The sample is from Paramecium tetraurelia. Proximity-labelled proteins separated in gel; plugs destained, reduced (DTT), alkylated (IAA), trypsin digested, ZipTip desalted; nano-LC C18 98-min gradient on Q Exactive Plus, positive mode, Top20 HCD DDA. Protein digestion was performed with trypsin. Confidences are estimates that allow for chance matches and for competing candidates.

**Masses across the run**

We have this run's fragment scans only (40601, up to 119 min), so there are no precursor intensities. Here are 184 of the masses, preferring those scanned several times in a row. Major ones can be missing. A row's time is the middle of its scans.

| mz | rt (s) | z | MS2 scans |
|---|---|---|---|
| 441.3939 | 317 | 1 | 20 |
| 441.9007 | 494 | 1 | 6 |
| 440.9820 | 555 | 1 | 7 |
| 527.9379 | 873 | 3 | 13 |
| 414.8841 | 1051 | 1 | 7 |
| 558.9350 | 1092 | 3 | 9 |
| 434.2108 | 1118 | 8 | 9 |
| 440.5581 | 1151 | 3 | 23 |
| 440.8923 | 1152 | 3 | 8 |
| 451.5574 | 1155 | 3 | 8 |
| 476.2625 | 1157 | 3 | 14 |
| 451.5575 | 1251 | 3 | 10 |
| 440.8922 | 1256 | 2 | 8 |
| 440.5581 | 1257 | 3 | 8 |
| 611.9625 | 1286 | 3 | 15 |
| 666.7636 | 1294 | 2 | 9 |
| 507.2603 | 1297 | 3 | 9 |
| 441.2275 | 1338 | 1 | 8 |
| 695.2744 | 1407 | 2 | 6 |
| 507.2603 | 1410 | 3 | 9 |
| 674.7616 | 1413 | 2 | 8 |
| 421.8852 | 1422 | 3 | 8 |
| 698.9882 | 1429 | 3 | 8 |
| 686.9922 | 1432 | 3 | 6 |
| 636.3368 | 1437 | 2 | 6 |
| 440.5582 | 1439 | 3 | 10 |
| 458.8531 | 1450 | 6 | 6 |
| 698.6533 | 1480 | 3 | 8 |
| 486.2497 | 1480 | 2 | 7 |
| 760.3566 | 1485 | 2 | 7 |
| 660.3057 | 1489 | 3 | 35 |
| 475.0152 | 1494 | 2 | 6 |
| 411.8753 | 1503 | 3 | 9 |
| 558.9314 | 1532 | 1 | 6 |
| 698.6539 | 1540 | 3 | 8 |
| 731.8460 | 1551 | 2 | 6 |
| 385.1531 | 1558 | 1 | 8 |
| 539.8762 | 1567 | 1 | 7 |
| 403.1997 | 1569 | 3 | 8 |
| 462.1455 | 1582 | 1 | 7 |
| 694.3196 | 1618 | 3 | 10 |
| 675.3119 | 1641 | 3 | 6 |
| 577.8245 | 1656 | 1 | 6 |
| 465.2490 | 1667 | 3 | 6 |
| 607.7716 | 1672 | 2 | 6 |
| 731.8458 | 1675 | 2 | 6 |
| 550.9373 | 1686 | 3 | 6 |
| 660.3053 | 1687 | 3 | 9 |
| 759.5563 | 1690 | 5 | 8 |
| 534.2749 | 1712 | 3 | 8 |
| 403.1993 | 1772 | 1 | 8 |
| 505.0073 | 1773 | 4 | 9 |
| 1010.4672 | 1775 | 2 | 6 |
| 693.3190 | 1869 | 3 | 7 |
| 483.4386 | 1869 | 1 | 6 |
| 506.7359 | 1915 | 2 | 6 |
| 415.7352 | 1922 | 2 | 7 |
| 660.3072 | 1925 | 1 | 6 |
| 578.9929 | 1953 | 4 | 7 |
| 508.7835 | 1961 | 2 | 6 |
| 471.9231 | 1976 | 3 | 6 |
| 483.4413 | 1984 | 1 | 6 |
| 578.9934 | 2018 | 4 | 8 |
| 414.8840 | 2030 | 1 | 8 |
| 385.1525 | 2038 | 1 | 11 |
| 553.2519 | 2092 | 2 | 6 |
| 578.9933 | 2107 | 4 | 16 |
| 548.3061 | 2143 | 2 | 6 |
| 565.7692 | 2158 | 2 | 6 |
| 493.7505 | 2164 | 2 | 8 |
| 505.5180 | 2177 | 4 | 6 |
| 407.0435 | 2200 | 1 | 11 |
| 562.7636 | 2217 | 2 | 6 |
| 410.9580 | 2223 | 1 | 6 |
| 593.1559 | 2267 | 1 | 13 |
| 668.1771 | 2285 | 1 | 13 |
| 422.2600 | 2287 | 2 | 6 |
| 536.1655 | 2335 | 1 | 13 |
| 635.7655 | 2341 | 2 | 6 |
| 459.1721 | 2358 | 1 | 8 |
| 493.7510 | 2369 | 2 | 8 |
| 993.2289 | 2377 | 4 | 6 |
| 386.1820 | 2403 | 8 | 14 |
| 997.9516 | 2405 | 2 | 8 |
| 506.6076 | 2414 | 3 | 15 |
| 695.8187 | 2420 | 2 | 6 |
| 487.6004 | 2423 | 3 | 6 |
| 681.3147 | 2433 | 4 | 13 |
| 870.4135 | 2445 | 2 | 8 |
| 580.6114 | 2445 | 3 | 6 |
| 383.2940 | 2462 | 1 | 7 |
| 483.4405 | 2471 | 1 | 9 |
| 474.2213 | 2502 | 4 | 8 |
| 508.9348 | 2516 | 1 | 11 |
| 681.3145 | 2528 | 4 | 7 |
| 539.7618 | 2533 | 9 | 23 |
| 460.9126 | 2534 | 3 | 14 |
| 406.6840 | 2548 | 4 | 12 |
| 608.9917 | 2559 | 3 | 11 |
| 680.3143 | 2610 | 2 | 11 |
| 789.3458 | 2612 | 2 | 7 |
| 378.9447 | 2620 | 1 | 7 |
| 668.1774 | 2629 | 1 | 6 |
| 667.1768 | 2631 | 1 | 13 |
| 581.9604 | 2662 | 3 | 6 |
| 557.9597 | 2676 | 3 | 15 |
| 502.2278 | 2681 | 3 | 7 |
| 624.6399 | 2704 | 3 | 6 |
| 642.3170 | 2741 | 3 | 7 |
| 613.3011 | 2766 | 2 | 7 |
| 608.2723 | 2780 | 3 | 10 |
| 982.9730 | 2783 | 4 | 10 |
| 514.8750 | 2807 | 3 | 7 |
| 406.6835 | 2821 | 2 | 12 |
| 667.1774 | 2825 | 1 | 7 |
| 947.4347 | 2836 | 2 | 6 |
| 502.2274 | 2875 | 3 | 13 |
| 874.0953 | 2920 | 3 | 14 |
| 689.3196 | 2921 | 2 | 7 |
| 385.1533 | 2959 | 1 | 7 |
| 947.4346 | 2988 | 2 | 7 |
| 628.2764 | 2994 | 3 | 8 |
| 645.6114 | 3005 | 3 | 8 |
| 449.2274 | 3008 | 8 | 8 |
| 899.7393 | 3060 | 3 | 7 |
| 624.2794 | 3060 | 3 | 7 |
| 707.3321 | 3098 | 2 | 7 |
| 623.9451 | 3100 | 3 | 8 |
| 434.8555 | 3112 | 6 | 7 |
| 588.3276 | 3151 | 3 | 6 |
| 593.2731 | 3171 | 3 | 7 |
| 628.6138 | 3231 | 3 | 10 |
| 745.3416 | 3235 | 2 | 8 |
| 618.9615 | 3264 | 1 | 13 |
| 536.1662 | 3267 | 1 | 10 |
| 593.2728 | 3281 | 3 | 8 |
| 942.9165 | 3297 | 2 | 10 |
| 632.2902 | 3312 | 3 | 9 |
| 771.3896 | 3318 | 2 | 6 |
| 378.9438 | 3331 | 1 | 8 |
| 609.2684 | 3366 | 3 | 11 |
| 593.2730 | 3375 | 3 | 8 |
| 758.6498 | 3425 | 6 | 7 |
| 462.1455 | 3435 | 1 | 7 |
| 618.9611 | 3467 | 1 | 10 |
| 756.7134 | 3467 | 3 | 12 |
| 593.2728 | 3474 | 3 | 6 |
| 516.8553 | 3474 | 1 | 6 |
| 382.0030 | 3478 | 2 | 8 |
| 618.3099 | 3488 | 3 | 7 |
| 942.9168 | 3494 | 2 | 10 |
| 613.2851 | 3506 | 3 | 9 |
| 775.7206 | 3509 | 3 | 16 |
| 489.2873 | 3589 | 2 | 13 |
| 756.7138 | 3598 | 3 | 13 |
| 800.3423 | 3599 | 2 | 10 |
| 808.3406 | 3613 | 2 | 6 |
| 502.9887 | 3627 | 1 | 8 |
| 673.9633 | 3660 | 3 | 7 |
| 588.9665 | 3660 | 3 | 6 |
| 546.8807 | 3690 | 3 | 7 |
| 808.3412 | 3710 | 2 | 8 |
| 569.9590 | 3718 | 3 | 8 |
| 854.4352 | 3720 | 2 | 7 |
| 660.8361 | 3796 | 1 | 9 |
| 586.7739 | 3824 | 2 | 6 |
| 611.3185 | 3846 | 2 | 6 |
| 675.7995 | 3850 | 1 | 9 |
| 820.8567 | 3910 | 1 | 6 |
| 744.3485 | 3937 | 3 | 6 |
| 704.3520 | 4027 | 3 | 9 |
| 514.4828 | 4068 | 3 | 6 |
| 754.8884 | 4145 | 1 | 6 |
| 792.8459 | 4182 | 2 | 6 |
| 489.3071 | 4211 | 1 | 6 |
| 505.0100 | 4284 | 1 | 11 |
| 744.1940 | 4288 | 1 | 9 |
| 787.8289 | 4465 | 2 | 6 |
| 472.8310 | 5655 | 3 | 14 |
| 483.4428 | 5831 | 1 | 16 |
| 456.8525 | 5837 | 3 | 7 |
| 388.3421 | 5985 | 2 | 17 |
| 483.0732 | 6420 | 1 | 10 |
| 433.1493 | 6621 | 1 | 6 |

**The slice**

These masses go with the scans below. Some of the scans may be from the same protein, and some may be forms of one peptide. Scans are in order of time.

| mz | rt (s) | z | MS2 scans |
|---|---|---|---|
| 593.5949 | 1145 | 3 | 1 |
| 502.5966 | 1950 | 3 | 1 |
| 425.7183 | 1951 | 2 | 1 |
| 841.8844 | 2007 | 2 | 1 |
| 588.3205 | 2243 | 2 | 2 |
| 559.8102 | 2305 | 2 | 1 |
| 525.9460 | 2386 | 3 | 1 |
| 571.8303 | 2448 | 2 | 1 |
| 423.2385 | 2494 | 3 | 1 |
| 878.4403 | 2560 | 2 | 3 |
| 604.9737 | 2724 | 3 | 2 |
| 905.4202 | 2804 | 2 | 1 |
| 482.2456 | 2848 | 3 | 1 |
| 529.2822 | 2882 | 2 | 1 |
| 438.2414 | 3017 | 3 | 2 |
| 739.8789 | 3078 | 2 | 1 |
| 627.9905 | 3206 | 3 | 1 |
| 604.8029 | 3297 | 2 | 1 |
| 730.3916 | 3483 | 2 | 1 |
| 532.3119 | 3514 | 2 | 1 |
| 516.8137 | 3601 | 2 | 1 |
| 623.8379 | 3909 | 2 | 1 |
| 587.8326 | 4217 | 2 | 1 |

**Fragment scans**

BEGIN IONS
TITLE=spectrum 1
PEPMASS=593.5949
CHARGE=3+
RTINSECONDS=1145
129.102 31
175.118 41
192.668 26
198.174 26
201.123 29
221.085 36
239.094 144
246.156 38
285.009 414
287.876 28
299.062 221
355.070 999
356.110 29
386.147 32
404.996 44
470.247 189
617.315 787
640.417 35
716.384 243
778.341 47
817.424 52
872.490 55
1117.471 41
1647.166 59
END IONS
Top hit: C(+57.02)PQC(+57.02)STNNTVFSHAR - 0.99
Fragment annotation:
y1: 175.118
y2: 246.156
y4: 470.247
y5: 617.315
y6: 716.384
y7: 817.424
b3: 386.147

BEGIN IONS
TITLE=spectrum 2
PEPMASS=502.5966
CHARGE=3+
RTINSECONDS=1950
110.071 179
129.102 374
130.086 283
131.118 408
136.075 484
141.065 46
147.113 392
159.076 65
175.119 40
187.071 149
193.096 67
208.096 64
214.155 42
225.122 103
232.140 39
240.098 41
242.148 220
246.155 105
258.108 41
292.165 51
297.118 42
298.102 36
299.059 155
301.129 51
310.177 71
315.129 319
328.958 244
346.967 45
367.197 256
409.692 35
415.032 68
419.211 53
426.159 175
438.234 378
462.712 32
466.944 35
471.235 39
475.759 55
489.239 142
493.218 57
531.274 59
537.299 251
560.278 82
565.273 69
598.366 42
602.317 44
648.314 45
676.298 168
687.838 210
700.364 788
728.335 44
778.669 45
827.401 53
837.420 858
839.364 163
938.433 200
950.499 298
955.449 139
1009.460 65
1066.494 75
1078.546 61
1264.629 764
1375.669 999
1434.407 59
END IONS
Top hit: IQGEQLHYVAGYK - 0.99
Fragment annotation:
y1: 147.113
y2: 310.177
y3: 367.197
y4: 438.234
y5: 537.299
y6: 700.364
y7: 837.420
y7²⁺: 419.211
y8: 950.499
y8²⁺: 475.759
y11: 1264.629
b2: 242.148
y1-H2O: 129.102
y1-NH3: 130.086
y2-H2O: 292.165
y9-NH3²⁺: 531.274
y12-NH3: 1375.669
y12-H2O²⁺: 687.838
b2-NH3: 225.122
a2: 214.155
internal GE-CO: 159.076
internal GE: 187.071
internal EQ-H2O: 240.098
internal EQ: 258.108
internal QGE-H2O: 297.118
internal HY: 301.129
internal QGE: 315.129
internal HYVA: 471.235
imm. H: 110.071
imm. Y: 136.075

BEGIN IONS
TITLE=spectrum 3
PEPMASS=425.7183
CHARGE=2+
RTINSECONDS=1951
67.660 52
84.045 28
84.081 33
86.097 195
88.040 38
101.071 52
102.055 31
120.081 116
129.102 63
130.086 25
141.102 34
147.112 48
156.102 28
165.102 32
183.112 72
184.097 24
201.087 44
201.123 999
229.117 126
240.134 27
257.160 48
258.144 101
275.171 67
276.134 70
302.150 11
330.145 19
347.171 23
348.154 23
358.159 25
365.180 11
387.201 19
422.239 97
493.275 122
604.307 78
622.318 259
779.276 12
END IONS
Top hit: DLEAFQK - 0.90
Fragment annotation:
y1: 147.112
y2: 275.171
y3: 422.239
y4: 493.275
y5: 622.318
b2: 229.117
b3: 358.159
y1-H2O: 129.102
y1-NH3: 130.086
y2-H2O: 257.160
y2-NH3: 258.144
y5-H2O: 604.307
a1: 88.040
a2: 201.123
internal EA: 201.087
internal FQ: 276.134
internal EAF-H2O: 330.145
internal AFQ: 347.171
internal EAF: 348.154
imm. E-H2O: 84.045
imm. K-NH3: 84.081
imm. L/I: 86.097
imm. Q: 101.071
imm. E: 102.055
imm. F: 120.081

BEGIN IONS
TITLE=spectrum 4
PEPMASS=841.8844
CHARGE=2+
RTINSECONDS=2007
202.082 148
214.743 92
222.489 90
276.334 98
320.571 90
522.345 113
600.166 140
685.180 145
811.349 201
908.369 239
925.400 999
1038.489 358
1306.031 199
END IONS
Top hit: NSEGSGLINTGYNNDK - 0.90
Fragment annotation:
y7: 811.349
y8: 925.400
y9: 1038.489
b2: 202.082
y8-NH3: 908.369

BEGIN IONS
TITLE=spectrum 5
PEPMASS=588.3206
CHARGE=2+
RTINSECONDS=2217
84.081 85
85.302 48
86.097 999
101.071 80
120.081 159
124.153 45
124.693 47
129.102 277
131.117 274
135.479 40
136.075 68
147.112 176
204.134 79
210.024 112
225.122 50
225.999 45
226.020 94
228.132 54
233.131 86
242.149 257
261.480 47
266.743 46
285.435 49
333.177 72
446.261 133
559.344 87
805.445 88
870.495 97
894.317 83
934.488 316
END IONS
Top hit: LQEM(+15.99)VLLE(+57.02)K - 0.75
Fragment annotation:
y1: 147.112
y2: 333.177
y3: 446.261
y4: 559.344
y6: 805.445
y7: 934.488
b2: 242.149
y1-H2O: 129.102
y7-CH4SO: 870.495
b2-NH3: 225.122
imm. K-NH3: 84.081
imm. L/I: 86.097
imm. Q: 101.071

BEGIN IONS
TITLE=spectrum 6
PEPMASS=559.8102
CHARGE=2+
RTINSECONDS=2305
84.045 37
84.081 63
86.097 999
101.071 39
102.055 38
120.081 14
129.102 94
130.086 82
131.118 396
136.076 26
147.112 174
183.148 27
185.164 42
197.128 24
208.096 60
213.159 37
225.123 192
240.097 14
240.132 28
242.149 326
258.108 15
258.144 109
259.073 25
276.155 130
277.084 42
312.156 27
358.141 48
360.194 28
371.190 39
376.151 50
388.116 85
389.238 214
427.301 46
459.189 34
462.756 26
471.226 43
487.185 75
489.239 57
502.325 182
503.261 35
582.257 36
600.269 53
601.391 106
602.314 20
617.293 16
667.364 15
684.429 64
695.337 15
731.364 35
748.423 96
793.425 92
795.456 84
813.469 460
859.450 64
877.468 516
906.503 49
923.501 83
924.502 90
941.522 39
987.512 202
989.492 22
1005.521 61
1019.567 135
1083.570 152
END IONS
Top hit: LQEM(+15.99)VLLEK - 0.99
Fragment annotation:
y1: 147.112
y2: 276.155
y3: 389.238
y4: 502.325
y5: 601.391
y6: 748.423
y7: 877.468
y8: 1005.521
y8²⁺: 503.261
b2: 242.149
b3: 371.190
b5: 617.293
y1-H2O: 129.102
y1-NH3: 130.086
y2-H2O: 258.144
y6-CH4SO: 684.429
y7-CH4SO: 813.469
y7-H2O: 859.450
y8-CH4SO: 941.522
y8-H2O: 987.512
b2-NH3: 225.123
b5-NH3: 600.269
internal VL-CO: 185.164
internal VL: 213.159
internal QE-H2O: 240.097
internal QE: 258.108
internal EM(+15.99)-H2O: 259.073
internal EM(+15.99): 277.084
internal EM(+15.99)V-H2O: 358.141
internal M(+15.99)VL: 360.194
internal EM(+15.99)V: 376.151
internal EM(+15.99)VL: 489.239
imm. E-H2O: 84.045
imm. K-NH3: 84.081
imm. L/I: 86.097
imm. Q: 101.071
imm. E: 102.055

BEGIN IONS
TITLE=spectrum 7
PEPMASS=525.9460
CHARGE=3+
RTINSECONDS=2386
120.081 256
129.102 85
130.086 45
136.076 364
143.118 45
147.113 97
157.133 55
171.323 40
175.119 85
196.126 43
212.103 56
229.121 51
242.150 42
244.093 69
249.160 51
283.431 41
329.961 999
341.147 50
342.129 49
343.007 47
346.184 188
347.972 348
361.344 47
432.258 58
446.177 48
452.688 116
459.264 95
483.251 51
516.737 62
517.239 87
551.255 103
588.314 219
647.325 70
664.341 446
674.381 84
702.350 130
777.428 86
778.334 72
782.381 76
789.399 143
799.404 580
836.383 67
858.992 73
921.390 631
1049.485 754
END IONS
Top hit: QGHVEIIPNELGNR - 0.99
Fragment annotation:
y1: 175.119
y3: 346.184
y4: 459.264
y5: 588.314
y6: 702.350
y7: 799.404
b5: 551.255
b6: 664.341
b7: 777.428
y7-NH3: 782.381
b6-NH3: 647.325
internal PNE: 341.147

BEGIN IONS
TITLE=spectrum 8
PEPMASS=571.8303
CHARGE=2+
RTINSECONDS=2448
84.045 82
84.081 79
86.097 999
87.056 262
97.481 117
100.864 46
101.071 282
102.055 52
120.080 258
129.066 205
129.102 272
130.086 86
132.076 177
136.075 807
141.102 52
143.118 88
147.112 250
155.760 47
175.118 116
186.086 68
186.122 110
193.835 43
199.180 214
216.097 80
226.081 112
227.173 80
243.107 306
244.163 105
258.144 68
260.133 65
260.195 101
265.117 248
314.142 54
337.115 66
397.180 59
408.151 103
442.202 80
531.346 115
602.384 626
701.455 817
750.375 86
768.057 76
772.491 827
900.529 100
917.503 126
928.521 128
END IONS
Top hit: GANQAVASALLK - 0.99
Fragment annotation:
y1: 147.112
y2: 260.195
y5: 531.346
y6: 602.384
y7: 701.455
y8: 772.491
b2: 129.066
b3: 243.107
b5: 442.202
y1-H2O: 129.102
y1-NH3: 130.086
b3-NH3: 226.081
a2: 101.071
internal AN: 186.086
internal LL-CO: 199.180
internal LL: 227.173
internal VAS: 258.144
internal ANQ: 314.142
imm. Q-NH3: 84.045
imm. K-NH3: 84.081
imm. L/I: 86.097
imm. N: 87.056

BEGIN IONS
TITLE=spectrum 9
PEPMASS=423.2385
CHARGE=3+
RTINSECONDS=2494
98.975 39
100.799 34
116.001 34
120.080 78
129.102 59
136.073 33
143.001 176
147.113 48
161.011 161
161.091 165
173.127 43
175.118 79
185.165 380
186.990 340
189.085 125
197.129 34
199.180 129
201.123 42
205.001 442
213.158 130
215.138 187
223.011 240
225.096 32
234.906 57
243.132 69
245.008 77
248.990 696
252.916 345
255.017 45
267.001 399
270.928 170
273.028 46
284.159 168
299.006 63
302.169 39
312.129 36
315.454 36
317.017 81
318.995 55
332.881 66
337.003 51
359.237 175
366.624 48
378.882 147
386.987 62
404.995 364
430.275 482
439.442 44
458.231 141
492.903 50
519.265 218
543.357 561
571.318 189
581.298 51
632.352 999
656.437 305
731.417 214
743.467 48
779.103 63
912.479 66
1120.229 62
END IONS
Top hit: no confident match

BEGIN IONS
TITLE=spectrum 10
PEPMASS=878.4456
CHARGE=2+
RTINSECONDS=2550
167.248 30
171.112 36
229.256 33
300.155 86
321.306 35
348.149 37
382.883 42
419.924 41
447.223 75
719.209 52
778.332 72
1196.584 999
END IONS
Top hit: VAEFIPLAQQSC(+57.02)QHK - 0.90
Fragment annotation:
y10: 1196.584
b2: 171.112
b3: 300.155
b4: 447.223

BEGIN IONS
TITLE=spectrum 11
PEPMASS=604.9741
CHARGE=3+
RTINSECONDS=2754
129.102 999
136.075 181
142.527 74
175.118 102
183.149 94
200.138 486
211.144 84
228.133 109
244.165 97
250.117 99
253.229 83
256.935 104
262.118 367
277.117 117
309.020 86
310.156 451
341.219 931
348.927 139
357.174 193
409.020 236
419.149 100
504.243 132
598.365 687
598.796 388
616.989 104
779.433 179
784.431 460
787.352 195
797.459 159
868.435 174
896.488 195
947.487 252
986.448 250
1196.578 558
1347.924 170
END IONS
Top hit: (+57.02)-VAEFIPLAQQSC(+57.02)QHK - 0.35
Fragment annotation:
y6: 787.352
y8: 986.448
y10: 1196.578
y10²⁺: 598.796
b2: 228.133
b3: 357.174
b4: 504.243
a1: 129.102
a2: 200.138

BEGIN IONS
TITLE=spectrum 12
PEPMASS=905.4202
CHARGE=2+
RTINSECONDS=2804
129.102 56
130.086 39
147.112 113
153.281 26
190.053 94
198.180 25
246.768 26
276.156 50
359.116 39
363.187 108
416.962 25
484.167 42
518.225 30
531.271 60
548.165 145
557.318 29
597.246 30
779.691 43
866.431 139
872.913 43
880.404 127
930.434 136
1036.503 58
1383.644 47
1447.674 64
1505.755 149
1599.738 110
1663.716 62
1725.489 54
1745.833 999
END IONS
Top hit: (+42.01)-M(+15.99)DQDLLRPQYESEK - 0.99
Fragment annotation:
y1: 147.112
y2: 276.156
y3: 363.187
y7: 880.404
y8: 1036.503
y12: 1505.755
b1: 190.053
b4: 548.165
b7: 930.434
b13: 1663.716
y1-H2O: 129.102
y1-NH3: 130.086
b4-CH4SO: 484.167
b7-CH4SO: 866.431
b11-CH4SO: 1383.644
internal DQD: 359.116
internal PQYE: 518.225

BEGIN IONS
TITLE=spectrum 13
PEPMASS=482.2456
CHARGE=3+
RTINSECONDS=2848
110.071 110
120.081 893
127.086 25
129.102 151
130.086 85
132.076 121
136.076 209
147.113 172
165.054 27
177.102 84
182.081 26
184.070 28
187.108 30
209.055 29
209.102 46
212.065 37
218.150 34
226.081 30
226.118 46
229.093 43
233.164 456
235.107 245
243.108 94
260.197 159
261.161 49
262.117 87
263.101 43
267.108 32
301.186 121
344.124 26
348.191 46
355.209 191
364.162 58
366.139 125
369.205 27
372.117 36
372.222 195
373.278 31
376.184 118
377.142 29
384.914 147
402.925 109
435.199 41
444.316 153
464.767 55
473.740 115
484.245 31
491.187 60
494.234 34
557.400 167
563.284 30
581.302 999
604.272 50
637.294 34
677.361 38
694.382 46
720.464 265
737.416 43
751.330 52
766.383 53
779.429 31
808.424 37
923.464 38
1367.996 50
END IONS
Top hit: FIDFNNLPEHAK - 0.99
Fragment annotation:
y1: 147.113
y2: 218.150
y3: 355.209
y4: 484.245
y5: 581.302
y6: 694.382
y7: 808.424
b2: 261.161
b3: 376.184
b5: 637.294
b6: 751.330
y1-H2O: 129.102
y1-NH3: 130.086
y5-H2O: 563.284
y6-NH3: 677.361
a2: 233.164
a3: 348.191
internal HA: 209.102
internal NN: 229.093
internal DF-CO: 235.107
internal FN: 262.117
internal DF: 263.101
internal EH: 267.108
internal PEH: 364.162
internal DFN: 377.142
internal PEHA: 435.199
internal DFNN: 491.187
imm. H: 110.071
imm. F: 120.081

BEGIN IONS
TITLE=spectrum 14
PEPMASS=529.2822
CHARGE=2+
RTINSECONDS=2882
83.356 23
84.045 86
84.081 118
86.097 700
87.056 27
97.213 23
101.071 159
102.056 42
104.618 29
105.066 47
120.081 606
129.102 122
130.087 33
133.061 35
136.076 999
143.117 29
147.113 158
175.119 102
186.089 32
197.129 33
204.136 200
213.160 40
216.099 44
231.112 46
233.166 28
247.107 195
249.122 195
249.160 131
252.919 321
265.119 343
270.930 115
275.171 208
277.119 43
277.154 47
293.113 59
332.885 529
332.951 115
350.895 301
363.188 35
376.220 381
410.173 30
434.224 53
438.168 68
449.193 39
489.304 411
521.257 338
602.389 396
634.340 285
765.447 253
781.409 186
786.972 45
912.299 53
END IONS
Top hit: EYYLLTAGK - 0.99
Fragment annotation:
y1: 147.113
y2: 204.136
y3: 275.171
y4: 376.220
y5: 489.304
y6: 602.389
y7: 765.447
b2: 293.113
y1-H2O: 129.102
y1-NH3: 130.087
b3-H2O: 438.168
a1: 102.056
a2: 265.119
internal YL-CO: 249.160
internal YL: 277.154
imm. E-H2O: 84.045
imm. K-NH3: 84.081
imm. L/I: 86.097
imm. Y: 136.076

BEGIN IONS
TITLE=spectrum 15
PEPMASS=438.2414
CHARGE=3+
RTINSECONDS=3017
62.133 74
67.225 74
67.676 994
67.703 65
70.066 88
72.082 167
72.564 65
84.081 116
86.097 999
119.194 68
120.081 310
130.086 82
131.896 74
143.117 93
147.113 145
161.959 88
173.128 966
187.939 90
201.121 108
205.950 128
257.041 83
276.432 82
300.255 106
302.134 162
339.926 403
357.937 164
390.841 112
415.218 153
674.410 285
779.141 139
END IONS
Top hit: unknown

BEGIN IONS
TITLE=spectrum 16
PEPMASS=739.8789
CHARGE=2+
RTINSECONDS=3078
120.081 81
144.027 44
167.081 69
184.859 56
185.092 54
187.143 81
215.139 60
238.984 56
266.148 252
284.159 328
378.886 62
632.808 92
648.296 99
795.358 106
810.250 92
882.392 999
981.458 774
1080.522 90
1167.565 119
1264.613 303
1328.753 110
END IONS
Top hit: ITPSVVSFTDQER - 0.99
Fragment annotation:
y5: 648.296
y6: 795.358
y7: 882.392
y8: 981.458
y9: 1080.522
y10: 1167.565
y11: 1264.613
y11²⁺: 632.808
b2: 215.139
a2: 187.143
internal PS-H2O: 167.081
internal PS: 185.092
internal PSV-H2O: 266.148
internal PSV: 284.159
imm. F: 120.081

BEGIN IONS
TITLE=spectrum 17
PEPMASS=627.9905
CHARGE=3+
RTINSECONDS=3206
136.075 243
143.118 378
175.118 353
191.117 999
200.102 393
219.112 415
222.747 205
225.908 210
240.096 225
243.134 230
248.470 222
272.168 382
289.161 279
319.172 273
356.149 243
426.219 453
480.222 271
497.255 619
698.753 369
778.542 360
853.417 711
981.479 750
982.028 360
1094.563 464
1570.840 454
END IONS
Top hit: FAAQLEQLQENIAHNR - 0.99
Fragment annotation:
y1: 175.118
y2: 289.161
y3: 426.219
y4: 497.255
y7: 853.417
y8: 981.479
y9: 1094.563
b2: 219.112
y4-NH3: 480.222
a2: 191.117
internal AQ: 200.102
internal LE: 243.134

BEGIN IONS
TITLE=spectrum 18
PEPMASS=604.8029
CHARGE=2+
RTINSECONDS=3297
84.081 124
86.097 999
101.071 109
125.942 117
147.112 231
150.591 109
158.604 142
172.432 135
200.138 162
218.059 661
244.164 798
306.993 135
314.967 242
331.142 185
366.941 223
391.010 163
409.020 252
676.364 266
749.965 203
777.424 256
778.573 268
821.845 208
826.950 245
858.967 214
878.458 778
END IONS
Top hit: C(+57.02)GLTTLDGFPK - 0.99
Fragment annotation:
y1: 147.112
y2: 244.164
y6: 676.364
y8: 878.458
b2: 218.059
b3: 331.142
imm. K-NH3: 84.081
imm. L/I: 86.097

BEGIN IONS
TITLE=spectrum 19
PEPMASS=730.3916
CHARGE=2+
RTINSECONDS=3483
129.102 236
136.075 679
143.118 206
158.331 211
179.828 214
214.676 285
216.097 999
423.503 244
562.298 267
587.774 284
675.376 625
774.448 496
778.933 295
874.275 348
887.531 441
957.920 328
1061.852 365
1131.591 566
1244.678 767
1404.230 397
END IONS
Top hit: SQIDEIVLVGGSSR - 0.90
Fragment annotation:
y6: 562.298
y7: 675.376
y8: 774.448
y9: 887.531
y11: 1131.591
y12: 1244.678
b2: 216.097

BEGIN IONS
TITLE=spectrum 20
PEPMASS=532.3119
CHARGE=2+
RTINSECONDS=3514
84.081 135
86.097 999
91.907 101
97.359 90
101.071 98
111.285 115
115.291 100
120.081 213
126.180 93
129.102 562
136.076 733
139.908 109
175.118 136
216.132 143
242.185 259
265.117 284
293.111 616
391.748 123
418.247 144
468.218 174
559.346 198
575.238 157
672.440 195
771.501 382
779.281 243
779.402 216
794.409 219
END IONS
Top hit: YEVLLTGLR - 0.98
Fragment annotation:
y1: 175.118
y5: 559.346
y6: 672.440
y7: 771.501
b2: 293.111
a2: 265.117
imm. L/I: 86.097
imm. Y: 136.076

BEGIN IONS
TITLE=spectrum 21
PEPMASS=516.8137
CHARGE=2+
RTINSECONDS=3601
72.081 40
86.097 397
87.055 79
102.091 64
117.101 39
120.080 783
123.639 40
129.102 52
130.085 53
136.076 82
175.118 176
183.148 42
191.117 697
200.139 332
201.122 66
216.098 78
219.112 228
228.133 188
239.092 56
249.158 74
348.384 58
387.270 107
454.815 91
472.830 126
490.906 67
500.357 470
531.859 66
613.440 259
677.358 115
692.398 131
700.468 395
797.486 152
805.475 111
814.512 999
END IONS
Top hit: AFNSLIVIR - 0.99
Fragment annotation:
y1: 175.118
y3: 387.270
y4: 500.357
y5: 613.440
y6: 700.468
y7: 814.512
b2: 219.112
y7-NH3: 797.486
a2: 191.117
internal SL: 201.122
imm. V: 72.081
imm. L/I: 86.097
imm. N: 87.055
imm. F: 120.080

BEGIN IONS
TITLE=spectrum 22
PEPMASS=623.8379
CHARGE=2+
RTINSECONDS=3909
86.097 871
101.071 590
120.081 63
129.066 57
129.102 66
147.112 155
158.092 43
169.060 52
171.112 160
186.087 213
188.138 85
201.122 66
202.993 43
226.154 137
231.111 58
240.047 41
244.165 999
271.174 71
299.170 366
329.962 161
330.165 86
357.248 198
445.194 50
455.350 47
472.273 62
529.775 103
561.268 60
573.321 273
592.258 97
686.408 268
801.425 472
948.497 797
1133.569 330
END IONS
Top hit: LGQFDLTDIPK - 0.99
Fragment annotation:
y1: 147.112
y2: 244.165
y3: 357.248
y4: 472.273
y5: 573.321
y6: 686.408
y7: 801.425
y8: 948.497
y10: 1133.569
b2: 171.112
b3: 299.170
b5: 561.268
y1-H2O: 129.102
y2-H2O: 226.154
y9-H2O²⁺: 529.775
a3: 271.174
internal GQ-CO: 158.092
internal GQ: 186.087
internal DLT: 330.165
internal DLTD: 445.194
imm. L/I: 86.097
imm. Q: 101.071
imm. F: 120.081

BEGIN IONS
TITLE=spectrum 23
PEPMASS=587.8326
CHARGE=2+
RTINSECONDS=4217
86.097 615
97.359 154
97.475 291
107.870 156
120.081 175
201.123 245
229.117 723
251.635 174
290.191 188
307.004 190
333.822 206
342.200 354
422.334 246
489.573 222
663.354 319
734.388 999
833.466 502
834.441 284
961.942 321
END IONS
Top hit: DILVAFNNLR - 0.60 or DIIVAFNNLR - 0.25
These differ only by I and L, which have the same mass.
Fragment annotation under the best match:
y5: 663.354
y6: 734.388
y7: 833.466
b2: 229.117
b3: 342.200
a2: 201.123
imm. L/I: 86.097
imm. F: 120.081

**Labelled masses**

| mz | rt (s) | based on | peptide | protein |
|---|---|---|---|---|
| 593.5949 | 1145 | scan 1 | C(+57.02)PQC(+57.02)STNNTVFSHAR | a variant or close relative of 40S ribosomal protein S27 (A0BEL6) |
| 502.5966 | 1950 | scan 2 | IQGEQLHYVAGYK | SP-RING-type domain-containing protein (A0EIK4) |
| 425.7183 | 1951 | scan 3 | DLEAFQK | SP-RING-type domain-containing protein (A0EIK4) |
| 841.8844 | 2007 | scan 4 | NSEGSGLINTGYNNDK | Uncharacterized protein (A0C6R8) |
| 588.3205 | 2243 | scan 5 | LQEM(+15.99)VLLE(+57.02)K (uncertain) | SP-RING-type domain-containing protein (A0EIK4), if the peptide is right |
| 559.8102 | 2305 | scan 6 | LQEM(+15.99)VLLEK | SP-RING-type domain-containing protein (A0EIK4) |
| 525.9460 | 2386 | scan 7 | QGHVEIIPNELGNR | Hsp70Pt09 |
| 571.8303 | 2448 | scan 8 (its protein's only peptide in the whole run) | GANQAVASALLK | Ribokinase (A0DM92) (rests on one peptide) |
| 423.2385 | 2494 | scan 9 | unknown | - |
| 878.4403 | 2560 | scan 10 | VAEFIPLAQQSC(+57.02)QHK | SP-RING-type domain-containing protein (A0EIK4) |
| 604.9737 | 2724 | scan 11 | (+57.02)-VAEFIPLAQQSC(+57.02)QHK (only a guess) | SP-RING-type domain-containing protein (A0EIK4), if the peptide is right |
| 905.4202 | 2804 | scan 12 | (+42.01)-M(+15.99)DQDLLRPQYESEK | 40S ribosomal protein S27 (A0BEL6) |
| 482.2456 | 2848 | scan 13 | FIDFNNLPEHAK | SP-RING-type domain-containing protein (A0EIK4) |
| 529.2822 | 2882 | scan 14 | EYYLLTAGK | Uncharacterized protein (A0C6R8) |
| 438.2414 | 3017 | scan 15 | unknown | - |
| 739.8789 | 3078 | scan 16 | ITPSVVSFTDQER | Hsp70Pt09 |
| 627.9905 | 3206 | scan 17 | FAAQLEQLQENIAHNR | T1F |
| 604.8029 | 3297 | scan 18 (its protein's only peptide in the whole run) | C(+57.02)GLTTLDGFPK | U2A'/phosphoprotein 32 family A C-terminal domain-containing protein (A0DKC8) (rests on one peptide) |
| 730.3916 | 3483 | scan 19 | SQIDEIVLVGGSSR | Hsp70Pt09 |
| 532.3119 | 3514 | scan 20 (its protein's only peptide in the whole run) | YEVLLTGLR | GSPATT00022700001 (rests on one peptide) |
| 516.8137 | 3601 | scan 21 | AFNSLIVIR | P-type ATPase A domain-containing protein (A0CVG1) |
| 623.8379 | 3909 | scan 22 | LGQFDLTDIPK | Hsp70Pt09 |
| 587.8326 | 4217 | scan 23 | DILVAFNNLR (I or L uncertain) | T1F |

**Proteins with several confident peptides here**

- Scans 1 and 12: 2 peptides of 40S ribosomal protein S27 (GSPATT00014084001, A0BEL6) or of its close relatives.
- Scans 2, 3, 6, 10 and 13: 5 peptides of SP-RING-type domain-containing protein (GSPATT00027474001, A0EIK4). These scans cover residues 12-18, 97-105, 283-297, 332-344 and 489-500 of its 675 residues. Scans 5 and 11 may belong here too.
- Scans 4 and 14: 2 peptides of Uncharacterized protein (GSPATT00035614001, A0C6R8). These scans cover residues 135-159 of its 204 residues.
- Scans 7, 16, 19 and 22: 4 peptides of ER-type hsp70 (Hsp70Pt09, Q3SE33). These scans cover residues 41-67, 346-359 and 473-483 of its 649 residues.
- Scans 17 and 23: 2 peptides of Trichocyst matrix protein T1-F (T1F, Q27172). These scans cover residues 126-141 and 234-243 of its 368 residues.